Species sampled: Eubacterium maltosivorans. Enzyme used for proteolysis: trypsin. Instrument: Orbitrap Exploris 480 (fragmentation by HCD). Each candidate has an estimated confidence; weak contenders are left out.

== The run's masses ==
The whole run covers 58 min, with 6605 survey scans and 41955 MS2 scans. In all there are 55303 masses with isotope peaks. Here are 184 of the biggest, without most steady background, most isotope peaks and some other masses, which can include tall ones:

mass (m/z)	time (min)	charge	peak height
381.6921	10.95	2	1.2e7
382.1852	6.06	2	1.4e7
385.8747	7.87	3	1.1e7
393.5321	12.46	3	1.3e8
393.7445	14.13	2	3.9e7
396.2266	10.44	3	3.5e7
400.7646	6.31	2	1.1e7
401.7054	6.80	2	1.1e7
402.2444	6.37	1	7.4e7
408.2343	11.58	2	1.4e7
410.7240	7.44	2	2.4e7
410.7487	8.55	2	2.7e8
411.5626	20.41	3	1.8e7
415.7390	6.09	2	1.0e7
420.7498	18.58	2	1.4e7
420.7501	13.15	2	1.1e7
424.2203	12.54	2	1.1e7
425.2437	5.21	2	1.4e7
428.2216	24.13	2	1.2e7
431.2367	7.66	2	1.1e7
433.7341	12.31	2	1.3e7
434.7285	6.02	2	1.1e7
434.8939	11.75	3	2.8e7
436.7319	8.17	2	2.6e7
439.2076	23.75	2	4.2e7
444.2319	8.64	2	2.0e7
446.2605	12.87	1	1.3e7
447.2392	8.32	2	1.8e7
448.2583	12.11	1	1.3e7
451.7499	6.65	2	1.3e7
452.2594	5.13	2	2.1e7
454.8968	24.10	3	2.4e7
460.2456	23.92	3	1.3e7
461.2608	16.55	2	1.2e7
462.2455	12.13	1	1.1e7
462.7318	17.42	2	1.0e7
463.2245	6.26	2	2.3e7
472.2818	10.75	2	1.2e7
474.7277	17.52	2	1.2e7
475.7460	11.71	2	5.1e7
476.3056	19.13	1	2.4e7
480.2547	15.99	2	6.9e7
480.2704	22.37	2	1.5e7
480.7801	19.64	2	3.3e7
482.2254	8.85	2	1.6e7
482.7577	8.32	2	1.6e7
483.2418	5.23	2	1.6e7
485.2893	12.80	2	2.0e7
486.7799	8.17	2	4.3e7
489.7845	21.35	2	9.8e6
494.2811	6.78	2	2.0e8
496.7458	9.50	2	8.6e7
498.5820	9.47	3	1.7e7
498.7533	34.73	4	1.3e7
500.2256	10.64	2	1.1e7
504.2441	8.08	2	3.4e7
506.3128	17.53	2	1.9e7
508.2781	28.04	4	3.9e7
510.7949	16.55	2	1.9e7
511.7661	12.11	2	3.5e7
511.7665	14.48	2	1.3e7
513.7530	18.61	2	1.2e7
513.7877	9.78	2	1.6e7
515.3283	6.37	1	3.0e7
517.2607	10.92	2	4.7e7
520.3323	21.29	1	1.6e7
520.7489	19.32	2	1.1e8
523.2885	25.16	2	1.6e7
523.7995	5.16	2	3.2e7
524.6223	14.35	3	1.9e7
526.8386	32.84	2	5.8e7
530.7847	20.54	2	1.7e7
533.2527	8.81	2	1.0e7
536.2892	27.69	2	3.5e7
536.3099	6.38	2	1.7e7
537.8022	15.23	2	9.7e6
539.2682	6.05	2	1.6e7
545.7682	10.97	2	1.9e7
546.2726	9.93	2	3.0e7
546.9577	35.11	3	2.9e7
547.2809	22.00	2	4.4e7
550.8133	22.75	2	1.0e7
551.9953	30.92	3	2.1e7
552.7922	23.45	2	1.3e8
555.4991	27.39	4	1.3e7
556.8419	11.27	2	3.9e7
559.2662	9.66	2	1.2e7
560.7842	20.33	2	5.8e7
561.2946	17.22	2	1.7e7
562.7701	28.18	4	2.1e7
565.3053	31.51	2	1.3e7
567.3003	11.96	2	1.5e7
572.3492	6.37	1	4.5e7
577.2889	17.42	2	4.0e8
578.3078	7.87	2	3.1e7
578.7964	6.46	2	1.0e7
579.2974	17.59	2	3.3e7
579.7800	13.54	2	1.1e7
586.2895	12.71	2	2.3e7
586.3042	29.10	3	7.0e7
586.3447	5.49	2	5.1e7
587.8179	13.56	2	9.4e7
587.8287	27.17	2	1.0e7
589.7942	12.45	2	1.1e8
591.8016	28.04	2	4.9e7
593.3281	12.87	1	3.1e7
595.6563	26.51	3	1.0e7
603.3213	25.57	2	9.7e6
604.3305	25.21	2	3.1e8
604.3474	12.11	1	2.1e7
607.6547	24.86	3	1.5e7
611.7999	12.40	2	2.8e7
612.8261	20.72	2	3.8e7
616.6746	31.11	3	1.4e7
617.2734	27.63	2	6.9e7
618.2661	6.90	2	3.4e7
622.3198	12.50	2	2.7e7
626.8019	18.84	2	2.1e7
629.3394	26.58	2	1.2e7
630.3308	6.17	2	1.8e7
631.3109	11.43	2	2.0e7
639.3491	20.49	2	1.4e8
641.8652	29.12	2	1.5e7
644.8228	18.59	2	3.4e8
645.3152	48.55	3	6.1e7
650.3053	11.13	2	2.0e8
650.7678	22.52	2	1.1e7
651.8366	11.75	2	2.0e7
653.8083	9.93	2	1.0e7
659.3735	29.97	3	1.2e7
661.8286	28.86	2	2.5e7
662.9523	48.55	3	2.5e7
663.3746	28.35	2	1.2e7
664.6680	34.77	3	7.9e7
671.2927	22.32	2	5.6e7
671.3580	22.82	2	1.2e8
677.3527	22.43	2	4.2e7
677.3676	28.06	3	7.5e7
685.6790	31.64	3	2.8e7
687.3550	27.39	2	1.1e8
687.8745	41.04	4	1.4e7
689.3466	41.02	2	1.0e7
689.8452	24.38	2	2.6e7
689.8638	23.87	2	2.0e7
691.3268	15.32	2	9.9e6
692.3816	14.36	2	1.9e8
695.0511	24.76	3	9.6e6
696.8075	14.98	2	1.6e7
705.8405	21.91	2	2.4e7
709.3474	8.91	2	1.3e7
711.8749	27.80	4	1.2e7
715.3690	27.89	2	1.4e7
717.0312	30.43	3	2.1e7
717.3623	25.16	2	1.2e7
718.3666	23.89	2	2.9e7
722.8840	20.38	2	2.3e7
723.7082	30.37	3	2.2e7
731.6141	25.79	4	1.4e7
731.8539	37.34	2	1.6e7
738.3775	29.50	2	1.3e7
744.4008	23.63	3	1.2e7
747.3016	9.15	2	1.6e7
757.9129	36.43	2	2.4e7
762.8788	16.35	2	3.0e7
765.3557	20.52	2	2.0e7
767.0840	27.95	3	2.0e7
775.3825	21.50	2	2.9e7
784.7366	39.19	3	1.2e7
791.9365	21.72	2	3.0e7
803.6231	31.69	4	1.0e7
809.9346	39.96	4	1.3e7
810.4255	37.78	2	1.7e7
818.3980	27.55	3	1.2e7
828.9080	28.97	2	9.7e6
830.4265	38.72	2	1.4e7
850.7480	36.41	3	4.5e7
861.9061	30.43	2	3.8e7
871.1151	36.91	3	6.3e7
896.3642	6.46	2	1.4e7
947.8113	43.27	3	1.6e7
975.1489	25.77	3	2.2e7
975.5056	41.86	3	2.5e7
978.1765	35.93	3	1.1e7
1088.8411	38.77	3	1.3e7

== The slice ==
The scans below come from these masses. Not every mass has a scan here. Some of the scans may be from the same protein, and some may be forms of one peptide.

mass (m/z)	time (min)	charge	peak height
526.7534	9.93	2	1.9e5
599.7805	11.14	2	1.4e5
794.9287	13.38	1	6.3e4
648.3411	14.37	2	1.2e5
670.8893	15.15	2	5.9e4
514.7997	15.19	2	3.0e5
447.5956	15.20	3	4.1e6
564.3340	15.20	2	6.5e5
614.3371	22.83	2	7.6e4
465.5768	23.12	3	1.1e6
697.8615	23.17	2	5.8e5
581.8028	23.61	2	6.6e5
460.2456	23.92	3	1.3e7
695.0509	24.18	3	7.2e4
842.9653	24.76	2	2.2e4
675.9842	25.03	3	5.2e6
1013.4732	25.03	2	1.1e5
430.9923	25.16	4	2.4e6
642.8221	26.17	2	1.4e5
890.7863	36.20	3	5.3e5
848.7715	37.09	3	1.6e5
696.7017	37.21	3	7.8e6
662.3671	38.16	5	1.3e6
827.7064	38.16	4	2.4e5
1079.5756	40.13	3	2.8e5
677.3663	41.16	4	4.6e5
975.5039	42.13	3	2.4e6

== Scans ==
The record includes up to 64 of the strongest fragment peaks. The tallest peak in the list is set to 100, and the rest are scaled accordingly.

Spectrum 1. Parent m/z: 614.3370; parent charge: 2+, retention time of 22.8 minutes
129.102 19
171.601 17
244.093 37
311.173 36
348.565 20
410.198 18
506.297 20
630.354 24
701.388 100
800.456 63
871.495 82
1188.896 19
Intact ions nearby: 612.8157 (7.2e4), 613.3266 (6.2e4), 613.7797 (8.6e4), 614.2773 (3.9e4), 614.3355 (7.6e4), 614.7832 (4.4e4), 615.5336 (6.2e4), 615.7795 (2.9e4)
Ion assignments:
630.35 → y5
701.39 → y6
800.46 → y7
871.50 → y8
244.09 → b3
410.20 → b5-H2O
Rank 1: EGGIAVANEVIR, highly likely, 90%
Source protein: Formate--tetrahydrofolate ligase (fhs, A0A4P9C900)

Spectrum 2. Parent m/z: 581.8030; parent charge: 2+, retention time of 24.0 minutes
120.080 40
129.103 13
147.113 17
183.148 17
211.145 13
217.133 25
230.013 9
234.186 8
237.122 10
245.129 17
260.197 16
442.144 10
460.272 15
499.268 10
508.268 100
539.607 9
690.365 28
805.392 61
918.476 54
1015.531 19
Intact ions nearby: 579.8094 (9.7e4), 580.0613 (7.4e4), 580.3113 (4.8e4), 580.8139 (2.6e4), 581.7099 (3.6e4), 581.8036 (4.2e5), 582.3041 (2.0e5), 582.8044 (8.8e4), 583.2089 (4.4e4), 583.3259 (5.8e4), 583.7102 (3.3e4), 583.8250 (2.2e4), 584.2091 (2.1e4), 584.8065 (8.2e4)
Ion assignments:
147.11 → y1
260.20 → y2
460.27 → y4
690.37 → y6
805.39 → y7
918.48 → y8
1015.53 → y9
508.27 → y9++
245.13 → b2
129.10 → y1-H2O
499.27 → y9-H2O++
217.13 → a2
183.15 → int PL-CO
211.15 → int PL
120.08 → imm F
Rank 1: FPLDTEAELK, almost certain, 99%
Source protein: Formate--tetrahydrofolate ligase (fhs, A0A4P9C900)

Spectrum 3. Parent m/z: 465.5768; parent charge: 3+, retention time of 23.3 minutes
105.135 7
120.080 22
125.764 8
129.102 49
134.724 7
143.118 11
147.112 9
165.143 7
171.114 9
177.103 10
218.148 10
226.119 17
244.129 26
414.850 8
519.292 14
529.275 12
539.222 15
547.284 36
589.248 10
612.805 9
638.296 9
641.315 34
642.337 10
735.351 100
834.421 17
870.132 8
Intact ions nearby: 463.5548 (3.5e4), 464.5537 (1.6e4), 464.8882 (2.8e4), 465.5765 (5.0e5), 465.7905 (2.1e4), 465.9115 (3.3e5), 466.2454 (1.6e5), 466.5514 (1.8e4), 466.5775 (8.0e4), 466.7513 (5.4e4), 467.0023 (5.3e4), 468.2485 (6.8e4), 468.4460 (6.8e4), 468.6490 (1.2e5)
Ion assignments:
147.11 → y1
218.15 → y2
539.22 → y4
638.30 → y5
735.35 → y6
834.42 → y7
612.81 → y10++
641.32 → y11++
171.11 → b2
129.10 → y1-H2O
143.12 → a2
244.13 → int DK
589.25 → int PVC[+71.0371]M[+15.9949]A
120.08 → imm F
Rank 1: LGFDKVPVC[+71.0371]M[+15.9949]AK, highly likely, 90%
Source protein: Formate--tetrahydrofolate ligase (fhs, A0A4P9C900)

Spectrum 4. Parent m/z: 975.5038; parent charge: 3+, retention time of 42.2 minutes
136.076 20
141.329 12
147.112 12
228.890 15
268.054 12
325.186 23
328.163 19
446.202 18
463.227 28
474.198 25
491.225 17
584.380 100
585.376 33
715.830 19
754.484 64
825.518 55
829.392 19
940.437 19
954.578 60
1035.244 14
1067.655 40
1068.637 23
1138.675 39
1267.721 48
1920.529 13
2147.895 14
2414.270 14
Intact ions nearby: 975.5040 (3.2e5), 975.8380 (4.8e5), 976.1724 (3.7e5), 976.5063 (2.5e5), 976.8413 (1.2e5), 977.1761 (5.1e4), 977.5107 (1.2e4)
Ion assignments:
147.11 → y1
584.38 → y5
754.48 → y7
825.52 → y8
1067.66 → y10
1138.68 → y11
1267.72 → y12
491.23 → b5
715.83 → b13++
829.39 → b15++
474.20 → b5-NH3
463.23 → a5
325.19 → int LPN
328.16 → int NGGV
136.08 → imm Y
Rank 1: YNGGVPKDELNNENLEALEAGLPNLLK, highly likely, 90%
Source protein: Formate--tetrahydrofolate ligase (fhs, A0A4P9C900)

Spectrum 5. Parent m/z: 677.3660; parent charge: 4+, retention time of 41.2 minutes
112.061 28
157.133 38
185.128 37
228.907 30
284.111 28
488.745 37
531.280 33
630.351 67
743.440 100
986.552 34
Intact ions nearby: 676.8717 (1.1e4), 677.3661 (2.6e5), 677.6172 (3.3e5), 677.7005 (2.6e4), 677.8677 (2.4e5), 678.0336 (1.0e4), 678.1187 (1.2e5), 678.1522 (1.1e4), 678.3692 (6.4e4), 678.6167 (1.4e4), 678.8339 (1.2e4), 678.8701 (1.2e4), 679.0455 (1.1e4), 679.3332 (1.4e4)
Ion assignments:
531.28 → y4
630.35 → y5
743.44 → y6
986.55 → y9
185.13 → b2
157.13 → a2
Rank 1: AIEEPVRQIAENAGLEGSVIVNELR, about even, 60% or something unlisted, about even, 40%
Source protein: Chaperonin GroEL (groL, A0A4P9CBZ7), if the peptide is right

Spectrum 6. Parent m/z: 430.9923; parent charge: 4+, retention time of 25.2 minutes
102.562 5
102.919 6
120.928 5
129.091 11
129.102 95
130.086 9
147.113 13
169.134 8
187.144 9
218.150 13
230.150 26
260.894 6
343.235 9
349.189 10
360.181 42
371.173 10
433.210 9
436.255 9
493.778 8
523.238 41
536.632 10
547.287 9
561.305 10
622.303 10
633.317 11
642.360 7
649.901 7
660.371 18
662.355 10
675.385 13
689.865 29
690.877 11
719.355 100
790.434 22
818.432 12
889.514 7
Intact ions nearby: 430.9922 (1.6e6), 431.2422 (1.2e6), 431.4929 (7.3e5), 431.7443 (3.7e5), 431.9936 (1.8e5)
Ion assignments:
147.11 → y1
218.15 → y2
349.19 → y3
523.24 → y4
622.30 → y5
719.36 → y6
360.18 → y6++
818.43 → y7
633.32 → y11++
689.87 → y12++
536.63 → y14+++
343.24 → b3
129.10 → y1-H2O
130.09 → y1-NH3
187.14 → a2
230.15 → int TK
371.17 → int PVC[+71.0371]
433.21 → int LGFD
Rank 1: LTKLGFDKVPVC[+71.0371]MAK, highly likely, 90%
Source protein: Formate--tetrahydrofolate ligase (fhs, A0A4P9C900)

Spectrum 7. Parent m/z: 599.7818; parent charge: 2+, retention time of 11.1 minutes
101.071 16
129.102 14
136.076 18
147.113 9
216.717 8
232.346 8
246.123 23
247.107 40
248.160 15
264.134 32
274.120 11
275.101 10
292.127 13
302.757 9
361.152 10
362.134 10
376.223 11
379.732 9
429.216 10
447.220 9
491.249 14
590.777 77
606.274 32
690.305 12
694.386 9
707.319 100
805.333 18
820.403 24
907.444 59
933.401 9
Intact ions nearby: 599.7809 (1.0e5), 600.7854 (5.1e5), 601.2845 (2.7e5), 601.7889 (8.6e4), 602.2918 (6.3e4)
Ion assignments:
147.11 → y1
248.16 → y2
376.22 → y3
491.25 → y4
606.27 → y5
707.32 → y6
820.40 → y7
907.44 → y8
292.13 → b2
129.10 → y1-H2O
274.12 → b2-H2O
275.10 → b2-NH3
361.15 → b3-H2O
362.13 → b3-NH3
690.31 → b6-H2O
805.33 → b7-H2O
933.40 → b8-H2O
101.07 → a1
264.13 → a2
590.78 → p-H2O++
136.08 → imm Y
Rank 1: QYSLTDDQTK, almost certain, 99%
Source protein: Formate--tetrahydrofolate ligase (fhs, A0A4P9C900)

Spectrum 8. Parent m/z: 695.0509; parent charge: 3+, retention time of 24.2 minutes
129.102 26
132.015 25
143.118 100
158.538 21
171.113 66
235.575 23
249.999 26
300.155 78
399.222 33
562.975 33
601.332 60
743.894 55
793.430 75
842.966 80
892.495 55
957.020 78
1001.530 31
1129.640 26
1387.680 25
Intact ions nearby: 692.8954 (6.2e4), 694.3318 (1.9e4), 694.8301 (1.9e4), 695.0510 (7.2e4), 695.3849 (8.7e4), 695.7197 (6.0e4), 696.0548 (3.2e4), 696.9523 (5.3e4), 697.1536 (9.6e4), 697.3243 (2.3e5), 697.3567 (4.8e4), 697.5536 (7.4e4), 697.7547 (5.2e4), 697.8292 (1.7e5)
Ion assignments:
601.33 → y5
1001.53 → y9
1129.64 → y10
743.89 → y13++
793.43 → y14++
842.97 → y15++
892.50 → y16++
957.02 → y17++
171.11 → b2
300.16 → b3
399.22 → b4
143.12 → a2
Rank 1: AVEVVVDELKANSKPVETR, highly likely, 90%
Source protein: Chaperonin GroEL (groL, A0A4P9CBZ7)

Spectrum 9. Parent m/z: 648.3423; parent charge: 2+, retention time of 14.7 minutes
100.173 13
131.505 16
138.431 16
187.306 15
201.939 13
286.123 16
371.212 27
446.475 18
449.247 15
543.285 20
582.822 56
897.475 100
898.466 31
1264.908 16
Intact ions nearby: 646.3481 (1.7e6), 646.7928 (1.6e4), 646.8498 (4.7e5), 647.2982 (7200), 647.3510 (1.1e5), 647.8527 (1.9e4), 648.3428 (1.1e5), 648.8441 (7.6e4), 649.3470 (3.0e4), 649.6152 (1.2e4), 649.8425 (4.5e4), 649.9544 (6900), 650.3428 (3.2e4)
Ion assignments:
543.29 → y5
897.48 → y8
449.25 → y8++
582.82 → y11++
286.12 → b3
Rank 1: MPGLPKEPAAER, highly likely, 90%
Source protein: Formate--tetrahydrofolate ligase (fhs, A0A4P9C900)

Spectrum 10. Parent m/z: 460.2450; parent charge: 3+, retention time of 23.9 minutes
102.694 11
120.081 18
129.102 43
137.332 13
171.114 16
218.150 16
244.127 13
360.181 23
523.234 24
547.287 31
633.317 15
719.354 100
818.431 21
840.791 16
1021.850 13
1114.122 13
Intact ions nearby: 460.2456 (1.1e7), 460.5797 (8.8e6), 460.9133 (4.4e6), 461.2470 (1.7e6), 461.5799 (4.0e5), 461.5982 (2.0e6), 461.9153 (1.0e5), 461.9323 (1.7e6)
Against scan 3, the neutral mass is about 16.00 Da lighter. Recurring here: that scan's b2 and y2. Shifted by that mass, divided by the ion's charge: scan 3's y4 to 523.23, y6 to 719.35, y7 to 818.43, y11++ to 633.32.
Ion assignments:
218.15 → y2
523.23 → y4
719.35 → y6
360.18 → y6++
818.43 → y7
633.32 → y11++
171.11 → b2
129.10 → y1-H2O
244.13 → int DK
120.08 → imm F
Rank 1: LGFDKVPVC[+71.0371]MAK, more likely than not, 75% or something unlisted, less likely, 25%
Source protein: Formate--tetrahydrofolate ligase (fhs, A0A4P9C900), if the peptide is right

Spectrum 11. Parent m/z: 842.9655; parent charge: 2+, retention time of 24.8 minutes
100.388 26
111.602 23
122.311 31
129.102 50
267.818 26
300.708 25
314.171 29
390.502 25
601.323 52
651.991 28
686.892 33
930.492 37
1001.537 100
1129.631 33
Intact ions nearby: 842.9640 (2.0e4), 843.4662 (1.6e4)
Compared with scan 8, this peptide measures about 398.21 Da lighter. Recurring here: that scan's y5, y9 and y10.
Ion assignments:
601.32 → y5
930.49 → y8
1001.54 → y9
1129.63 → y10
314.17 → b3
Rank 1: VVDELKANSKPVETR, highly likely, 90%
Source protein: Chaperonin GroEL (groL, A0A4P9CBZ7)

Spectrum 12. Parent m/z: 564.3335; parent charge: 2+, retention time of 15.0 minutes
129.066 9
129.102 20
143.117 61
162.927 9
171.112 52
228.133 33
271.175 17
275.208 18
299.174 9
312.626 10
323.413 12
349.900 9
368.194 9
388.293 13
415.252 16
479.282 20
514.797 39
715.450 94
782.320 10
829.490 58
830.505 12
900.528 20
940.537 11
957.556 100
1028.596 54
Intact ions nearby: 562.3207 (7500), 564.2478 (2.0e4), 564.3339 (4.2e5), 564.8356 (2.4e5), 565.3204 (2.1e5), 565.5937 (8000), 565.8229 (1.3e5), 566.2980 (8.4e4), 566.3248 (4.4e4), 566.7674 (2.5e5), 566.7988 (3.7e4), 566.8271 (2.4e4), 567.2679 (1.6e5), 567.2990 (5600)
Ion assignments:
275.21 → y2
388.29 → y3
715.45 → y6
829.49 → y7
415.25 → y7++
900.53 → y8
957.56 → y9
479.28 → y9++
1028.60 → y10
514.80 → y10++
171.11 → b2
228.13 → b3
299.17 → b4
129.10 → y1-H2O
940.54 → y9-NH3
143.12 → a2
271.18 → a4
129.07 → int AG
Rank 1: VAGANPMVLKK, almost certain, 99%
Source protein: Chaperonin GroEL (groL, A0A4P9CBZ7)

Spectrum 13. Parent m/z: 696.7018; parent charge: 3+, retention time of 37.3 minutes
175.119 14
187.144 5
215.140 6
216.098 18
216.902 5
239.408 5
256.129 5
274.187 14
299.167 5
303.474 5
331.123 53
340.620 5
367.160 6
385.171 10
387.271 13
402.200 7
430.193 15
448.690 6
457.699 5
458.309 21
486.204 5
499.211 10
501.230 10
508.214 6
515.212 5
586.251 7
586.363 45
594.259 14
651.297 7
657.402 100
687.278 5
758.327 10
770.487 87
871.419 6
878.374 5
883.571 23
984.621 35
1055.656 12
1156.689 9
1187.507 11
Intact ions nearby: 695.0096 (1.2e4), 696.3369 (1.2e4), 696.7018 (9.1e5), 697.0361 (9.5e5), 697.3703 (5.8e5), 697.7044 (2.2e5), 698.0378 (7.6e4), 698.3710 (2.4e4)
Ion assignments:
175.12 → y1
274.19 → y2
387.27 → y3
458.31 → y4
586.36 → y5
657.40 → y6
770.49 → y7
883.57 → y8
984.62 → y9
1055.66 → y10
216.10 → b2
331.12 → b3
430.19 → b4
501.23 → b5
1187.51 → b13-H2O
402.20 → a4
187.14 → int TL-CO
215.14 → int TL
Rank 1: TNDVAGDGTTTATLLAQAIVR, almost certain, 99%
Source protein: Chaperonin GroEL (groL, A0A4P9CBZ7)

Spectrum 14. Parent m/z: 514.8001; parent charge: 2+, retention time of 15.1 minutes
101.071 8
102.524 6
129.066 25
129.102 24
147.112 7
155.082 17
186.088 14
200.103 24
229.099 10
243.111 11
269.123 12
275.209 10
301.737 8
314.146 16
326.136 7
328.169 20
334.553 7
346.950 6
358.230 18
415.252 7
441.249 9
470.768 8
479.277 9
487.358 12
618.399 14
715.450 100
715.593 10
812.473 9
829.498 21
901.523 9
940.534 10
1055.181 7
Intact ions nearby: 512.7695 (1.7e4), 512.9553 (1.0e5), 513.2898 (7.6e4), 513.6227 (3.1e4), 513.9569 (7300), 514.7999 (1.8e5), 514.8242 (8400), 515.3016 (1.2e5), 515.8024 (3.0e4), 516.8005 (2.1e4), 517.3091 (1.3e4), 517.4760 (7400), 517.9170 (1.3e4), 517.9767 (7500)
Relative to scan 12, the neutral mass is about 99.07 Da lighter. The two peak together, so the shorter may have broken off the longer in the ion source. Shared peaks include that scan's y2, y6, y7, y7++ and y9++. Shifted by that mass: scan 12's b3 to 129.07 (b2 here), b4 to 200.10 (b3 here).
Ion assignments:
147.11 → y1
275.21 → y2
487.36 → y4
618.40 → y5
715.45 → y6
358.23 → y6++
829.50 → y7
415.25 → y7++
479.28 → y9++
129.07 → b2
200.10 → b3
314.15 → b4
129.10 → y1-H2O
812.47 → y7-NH3
940.53 → y9-NH3
470.77 → y9-NH3++
101.07 → a2
186.09 → int AN
229.10 → int PM
243.11 → int GAN
328.17 → int PMV
441.25 → int PMVL
Rank 1: AGANPMVLKK, almost certain, 99%
Source protein: Chaperonin GroEL (groL, A0A4P9CBZ7)

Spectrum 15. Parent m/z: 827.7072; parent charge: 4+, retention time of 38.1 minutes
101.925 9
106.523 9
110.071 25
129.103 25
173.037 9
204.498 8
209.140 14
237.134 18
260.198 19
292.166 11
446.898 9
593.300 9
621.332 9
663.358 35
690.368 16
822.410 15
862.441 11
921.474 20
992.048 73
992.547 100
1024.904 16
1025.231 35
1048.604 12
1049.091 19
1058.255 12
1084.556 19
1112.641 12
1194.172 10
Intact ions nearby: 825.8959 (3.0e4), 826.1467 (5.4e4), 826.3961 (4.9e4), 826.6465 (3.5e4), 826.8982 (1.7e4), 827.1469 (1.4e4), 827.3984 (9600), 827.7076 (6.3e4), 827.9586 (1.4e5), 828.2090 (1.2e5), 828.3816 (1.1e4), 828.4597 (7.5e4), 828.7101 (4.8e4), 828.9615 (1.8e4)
Ion assignments:
260.20 → y2
690.37 → y6
992.05 → y18++
1048.60 → y19++
1112.64 → y20++
1194.17 → y21++
237.13 → b2
593.30 → b5
822.41 → b7
921.47 → b8
1084.56 → b9
663.36 → b11++
129.10 → y1-H2O
209.14 → a2
292.17 → int YK
110.07 → imm H
992.55 → y18++ iso1
Rank 1: HVENITQVYKLPAVVAINRFPLDTEAELK, highly likely, 90%
Source protein: Formate--tetrahydrofolate ligase (fhs, A0A4P9C900)

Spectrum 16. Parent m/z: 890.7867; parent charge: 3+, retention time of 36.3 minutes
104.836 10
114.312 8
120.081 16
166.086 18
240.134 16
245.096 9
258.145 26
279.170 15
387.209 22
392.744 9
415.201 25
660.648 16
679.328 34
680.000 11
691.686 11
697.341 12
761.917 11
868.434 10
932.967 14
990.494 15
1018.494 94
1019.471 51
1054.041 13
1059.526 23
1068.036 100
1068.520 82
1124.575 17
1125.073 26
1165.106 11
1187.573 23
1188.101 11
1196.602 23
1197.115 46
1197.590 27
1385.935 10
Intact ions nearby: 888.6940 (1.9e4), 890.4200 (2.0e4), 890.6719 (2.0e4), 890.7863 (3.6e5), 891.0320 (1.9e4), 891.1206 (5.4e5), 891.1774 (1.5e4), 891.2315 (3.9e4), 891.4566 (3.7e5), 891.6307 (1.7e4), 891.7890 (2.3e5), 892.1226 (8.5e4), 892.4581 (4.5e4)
Ion assignments:
166.09 → y1
279.17 → y2
245.10 → b2
415.20 → b4
868.43 → b16++
932.97 → b17++
1018.49 → b19++
1068.04 → b20++
1124.58 → b21++
1196.60 → b23++
990.49 → b10-H2O
1059.53 → b20-NH3++
1187.57 → b23-H2O++
1188.10 → b23-NH3++
387.21 → a4
240.13 → int PAA
258.15 → int KE
120.08 → imm F
1125.07 → b21++ iso1
Rank 1: M[+15.9949]PGLPKEPAAERIDVDENGVISGLF, highly likely, 90%
Source protein: Formate--tetrahydrofolate ligase (fhs, A0A4P9C900)

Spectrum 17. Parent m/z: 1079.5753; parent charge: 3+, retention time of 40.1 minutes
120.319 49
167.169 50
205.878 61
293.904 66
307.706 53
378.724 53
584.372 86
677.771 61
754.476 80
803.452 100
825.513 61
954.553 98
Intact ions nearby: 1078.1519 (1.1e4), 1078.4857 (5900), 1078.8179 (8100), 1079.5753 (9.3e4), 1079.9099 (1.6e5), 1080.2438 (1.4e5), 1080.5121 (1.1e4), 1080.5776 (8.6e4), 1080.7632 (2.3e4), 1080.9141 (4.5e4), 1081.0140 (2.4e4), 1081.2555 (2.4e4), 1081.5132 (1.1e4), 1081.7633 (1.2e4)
Compared with scan 4, the neutral mass is about 312.21 Da heavier. The peaks in common include that scan's y5, y7 and y8.
Ion assignments:
584.37 → y5
754.48 → y7
825.51 → y8
954.55 → y9
Rank 1: ALKYNGGVPKDELNNENLEALEAGLPNLLK, about even, 60% or something unlisted, about even, 40%
Source protein: Formate--tetrahydrofolate ligase (fhs, A0A4P9C900), if the peptide is right

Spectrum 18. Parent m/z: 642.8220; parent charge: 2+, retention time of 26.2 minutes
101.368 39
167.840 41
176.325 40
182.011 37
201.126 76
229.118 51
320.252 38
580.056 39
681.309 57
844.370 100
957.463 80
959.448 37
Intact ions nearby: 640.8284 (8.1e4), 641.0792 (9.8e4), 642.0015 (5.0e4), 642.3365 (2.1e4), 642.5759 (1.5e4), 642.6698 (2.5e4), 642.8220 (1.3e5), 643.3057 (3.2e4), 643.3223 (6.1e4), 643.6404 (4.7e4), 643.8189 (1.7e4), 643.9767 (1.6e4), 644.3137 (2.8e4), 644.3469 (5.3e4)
Ion assignments:
681.31 → y5
844.37 → y6
957.46 → y7
229.12 → b2
201.13 → a2
Rank 1: EVVLYEEEFK, highly likely, 90%
Source protein: Peptidase M16 (CPZ25_006510, A0A4P9C6H6)

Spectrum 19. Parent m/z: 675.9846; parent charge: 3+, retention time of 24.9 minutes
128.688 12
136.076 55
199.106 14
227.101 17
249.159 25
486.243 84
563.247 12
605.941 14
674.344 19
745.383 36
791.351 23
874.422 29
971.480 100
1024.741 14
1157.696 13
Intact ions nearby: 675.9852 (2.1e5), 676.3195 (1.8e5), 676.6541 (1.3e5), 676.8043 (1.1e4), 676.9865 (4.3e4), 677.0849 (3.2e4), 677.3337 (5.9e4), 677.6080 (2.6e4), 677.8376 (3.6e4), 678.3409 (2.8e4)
Ion assignments:
674.34 → y6
745.38 → y7
874.42 → y8
971.48 → y9
486.24 → y9++
791.35 → b8
249.16 → a2
199.11 → int TP
227.10 → int PE
136.08 → imm Y
Rank 1: IYGADGVDYTPEADAEIAR, highly likely, 90%
Source protein: Formate--tetrahydrofolate ligase (fhs, A0A4P9C900)

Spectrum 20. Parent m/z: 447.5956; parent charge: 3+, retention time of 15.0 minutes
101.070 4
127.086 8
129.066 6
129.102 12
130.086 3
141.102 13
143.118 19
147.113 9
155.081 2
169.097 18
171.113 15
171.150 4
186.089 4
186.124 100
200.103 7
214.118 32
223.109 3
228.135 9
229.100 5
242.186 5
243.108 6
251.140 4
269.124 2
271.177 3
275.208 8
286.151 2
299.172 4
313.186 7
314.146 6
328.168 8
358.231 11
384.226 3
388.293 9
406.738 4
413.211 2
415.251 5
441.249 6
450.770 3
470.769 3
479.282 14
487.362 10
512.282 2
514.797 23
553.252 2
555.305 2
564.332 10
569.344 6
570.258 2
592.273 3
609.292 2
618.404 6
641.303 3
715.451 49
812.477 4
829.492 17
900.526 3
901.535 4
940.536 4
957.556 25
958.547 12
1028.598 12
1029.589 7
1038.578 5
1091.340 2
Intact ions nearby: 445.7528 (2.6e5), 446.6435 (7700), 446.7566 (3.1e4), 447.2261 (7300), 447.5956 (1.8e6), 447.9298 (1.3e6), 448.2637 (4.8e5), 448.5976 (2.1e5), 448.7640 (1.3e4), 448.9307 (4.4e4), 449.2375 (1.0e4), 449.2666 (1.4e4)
Relative to scan 12, the neutral mass is about 213.11 Da heavier. The two peak together, so the shorter may have broken off the longer in the ion source. Shared peaks include that scan's y6, y7, y7++, y8, y9, y9++, y10 and y10++. Moved by the same mass: that scan's b2 to 384.23 (b4 here), b3 to 441.25 (b5 here), b4 to 512.28 (b6 here).
Ion assignments:
147.11 → y1
275.21 → y2
388.29 → y3
487.36 → y4
618.40 → y5
715.45 → y6
358.23 → y6++
829.49 → y7
415.25 → y7++
900.53 → y8
450.77 → y8++
957.56 → y9
479.28 → y9++
1028.60 → y10
514.80 → y10++
564.33 → y11++
214.12 → b2
313.19 → b3
384.23 → b4
441.25 → b5
512.28 → b6
129.10 → y1-H2O
130.09 → y1-NH3
812.48 → y7-NH3
406.74 → y7-NH3++
940.54 → y9-NH3
470.77 → y9-NH3++
609.29 → b7-NH3
186.12 → a2
101.07 → int AG-CO
129.07 → int AG
143.12 → int VA-CO
171.11 → int VA
186.09 → int AN
200.10 → int AGA
228.14 → int VAG
229.10 → int PM
242.19 → int LK
243.11 → int GAN
299.17 → int VAGA
314.15 → int AGAN
328.17 → int PMV
Rank 1: NVVAGANPMVLKK, almost certain, 99%
Source protein: Chaperonin GroEL (groL, A0A4P9CBZ7)

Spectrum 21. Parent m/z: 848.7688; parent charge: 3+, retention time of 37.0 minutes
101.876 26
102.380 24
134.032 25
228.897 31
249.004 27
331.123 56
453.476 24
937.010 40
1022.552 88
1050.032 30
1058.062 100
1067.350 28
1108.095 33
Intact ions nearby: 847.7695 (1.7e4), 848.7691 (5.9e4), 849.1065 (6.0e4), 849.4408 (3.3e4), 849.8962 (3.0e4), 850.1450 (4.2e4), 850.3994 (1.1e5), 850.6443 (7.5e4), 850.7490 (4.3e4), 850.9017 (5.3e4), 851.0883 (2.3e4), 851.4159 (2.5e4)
Ion assignments:
1022.55 → y20++
1058.06 → y21++
331.12 → b3
Rank 1: TNDVAGDGTTTATLLAQAIVREGNR, about even, 60% or something unlisted, about even, 40%
Source protein: Chaperonin GroEL (groL, A0A4P9CBZ7), if the peptide is right

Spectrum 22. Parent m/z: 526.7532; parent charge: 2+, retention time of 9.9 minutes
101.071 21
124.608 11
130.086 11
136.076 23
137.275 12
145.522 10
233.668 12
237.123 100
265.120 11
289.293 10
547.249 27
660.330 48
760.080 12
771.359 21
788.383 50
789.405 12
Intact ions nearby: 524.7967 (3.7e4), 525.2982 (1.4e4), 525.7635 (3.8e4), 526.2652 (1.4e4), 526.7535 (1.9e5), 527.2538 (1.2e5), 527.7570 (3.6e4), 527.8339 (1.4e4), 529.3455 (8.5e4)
Ion assignments:
547.25 → y4
660.33 → y5
788.38 → y6
265.12 → b2
771.36 → y6-NH3
237.12 → a2
101.07 → imm Q
136.08 → imm Y
Rank 1: TYQLEENR, highly likely, 90%
Source protein: N-acetyltransferase (CPZ25_003775, A0A4P9C797)

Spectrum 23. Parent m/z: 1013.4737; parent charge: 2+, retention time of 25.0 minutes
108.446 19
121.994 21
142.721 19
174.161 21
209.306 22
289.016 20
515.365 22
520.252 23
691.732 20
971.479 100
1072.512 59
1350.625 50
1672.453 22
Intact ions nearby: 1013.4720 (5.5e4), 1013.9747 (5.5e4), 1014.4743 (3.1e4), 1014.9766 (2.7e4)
Ion assignments:
971.48 → y9
1072.51 → y10
1350.63 → y12
Rank 1: IYGADGVDYTPEADAEIAR, about even, 60% or something unlisted, about even, 40%
Source protein: Formate--tetrahydrofolate ligase (fhs, A0A4P9C900), if the peptide is right

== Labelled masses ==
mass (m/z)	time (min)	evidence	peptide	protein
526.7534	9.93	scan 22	TYQLEENR	N-acetyltransferase (A0A4P9C797)
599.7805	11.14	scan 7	QYSLTDDQTK	fhs
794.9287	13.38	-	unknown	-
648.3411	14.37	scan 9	MPGLPKEPAAER	fhs
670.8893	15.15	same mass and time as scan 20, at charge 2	NVVAGANPMVLKK	groL
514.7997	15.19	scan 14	AGANPMVLKK	groL
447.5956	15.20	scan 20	NVVAGANPMVLKK	groL
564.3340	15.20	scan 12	VAGANPMVLKK	groL
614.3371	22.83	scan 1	EGGIAVANEVIR	fhs
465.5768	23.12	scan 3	LGFDKVPVC[+71.0371]M[+15.9949]AK	fhs
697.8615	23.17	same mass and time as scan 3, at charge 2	LGFDKVPVC[+71.0371]M[+15.9949]AK	fhs
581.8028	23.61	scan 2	FPLDTEAELK	fhs
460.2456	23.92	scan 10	LGFDKVPVC[+71.0371]MAK (uncertain)	fhs, if the peptide is right
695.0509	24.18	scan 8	AVEVVVDELKANSKPVETR	groL
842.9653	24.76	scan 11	VVDELKANSKPVETR	groL
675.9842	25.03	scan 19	IYGADGVDYTPEADAEIAR	fhs
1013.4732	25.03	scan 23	IYGADGVDYTPEADAEIAR (uncertain)	fhs, if the peptide is right
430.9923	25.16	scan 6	LTKLGFDKVPVC[+71.0371]MAK	fhs
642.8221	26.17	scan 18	EVVLYEEEFK	Peptidase M16 (A0A4P9C6H6)
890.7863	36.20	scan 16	M[+15.9949]PGLPKEPAAERIDVDENGVISGLF	fhs
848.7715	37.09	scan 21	TNDVAGDGTTTATLLAQAIVREGNR (uncertain)	groL, if the peptide is right
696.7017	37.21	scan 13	TNDVAGDGTTTATLLAQAIVR	groL
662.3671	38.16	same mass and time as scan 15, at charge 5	HVENITQVYKLPAVVAINRFPLDTEAELK	fhs
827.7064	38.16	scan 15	HVENITQVYKLPAVVAINRFPLDTEAELK	fhs
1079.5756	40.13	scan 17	ALKYNGGVPKDELNNENLEALEAGLPNLLK (uncertain)	fhs, if the peptide is right
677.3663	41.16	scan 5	AIEEPVRQIAENAGLEGSVIVNELR (uncertain)	groL, if the peptide is right
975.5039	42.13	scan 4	YNGGVPKDELNNENLEALEAGLPNLLK	fhs

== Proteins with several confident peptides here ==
- Scans 1, 2, 3, 4, 6, 7, 9, 15, 16 and 19: 10 peptides of Formate--tetrahydrofolate ligase (fhs, A0A4P9C900). These scans cover residues 338-393, 417-428, 458-491, 493-502 and 535-559 of its 559 residues. Scans 10, 17 and 23 may belong here too.
- Scans 8, 11, 12, 13, 14 and 20: 6 peptides of Chaperonin GroEL (groL, A0A4P9CBZ7). These scans cover residues 80-100, 105-117 and 122-140 of its 542 residues. Scans 5 and 21 may belong here too.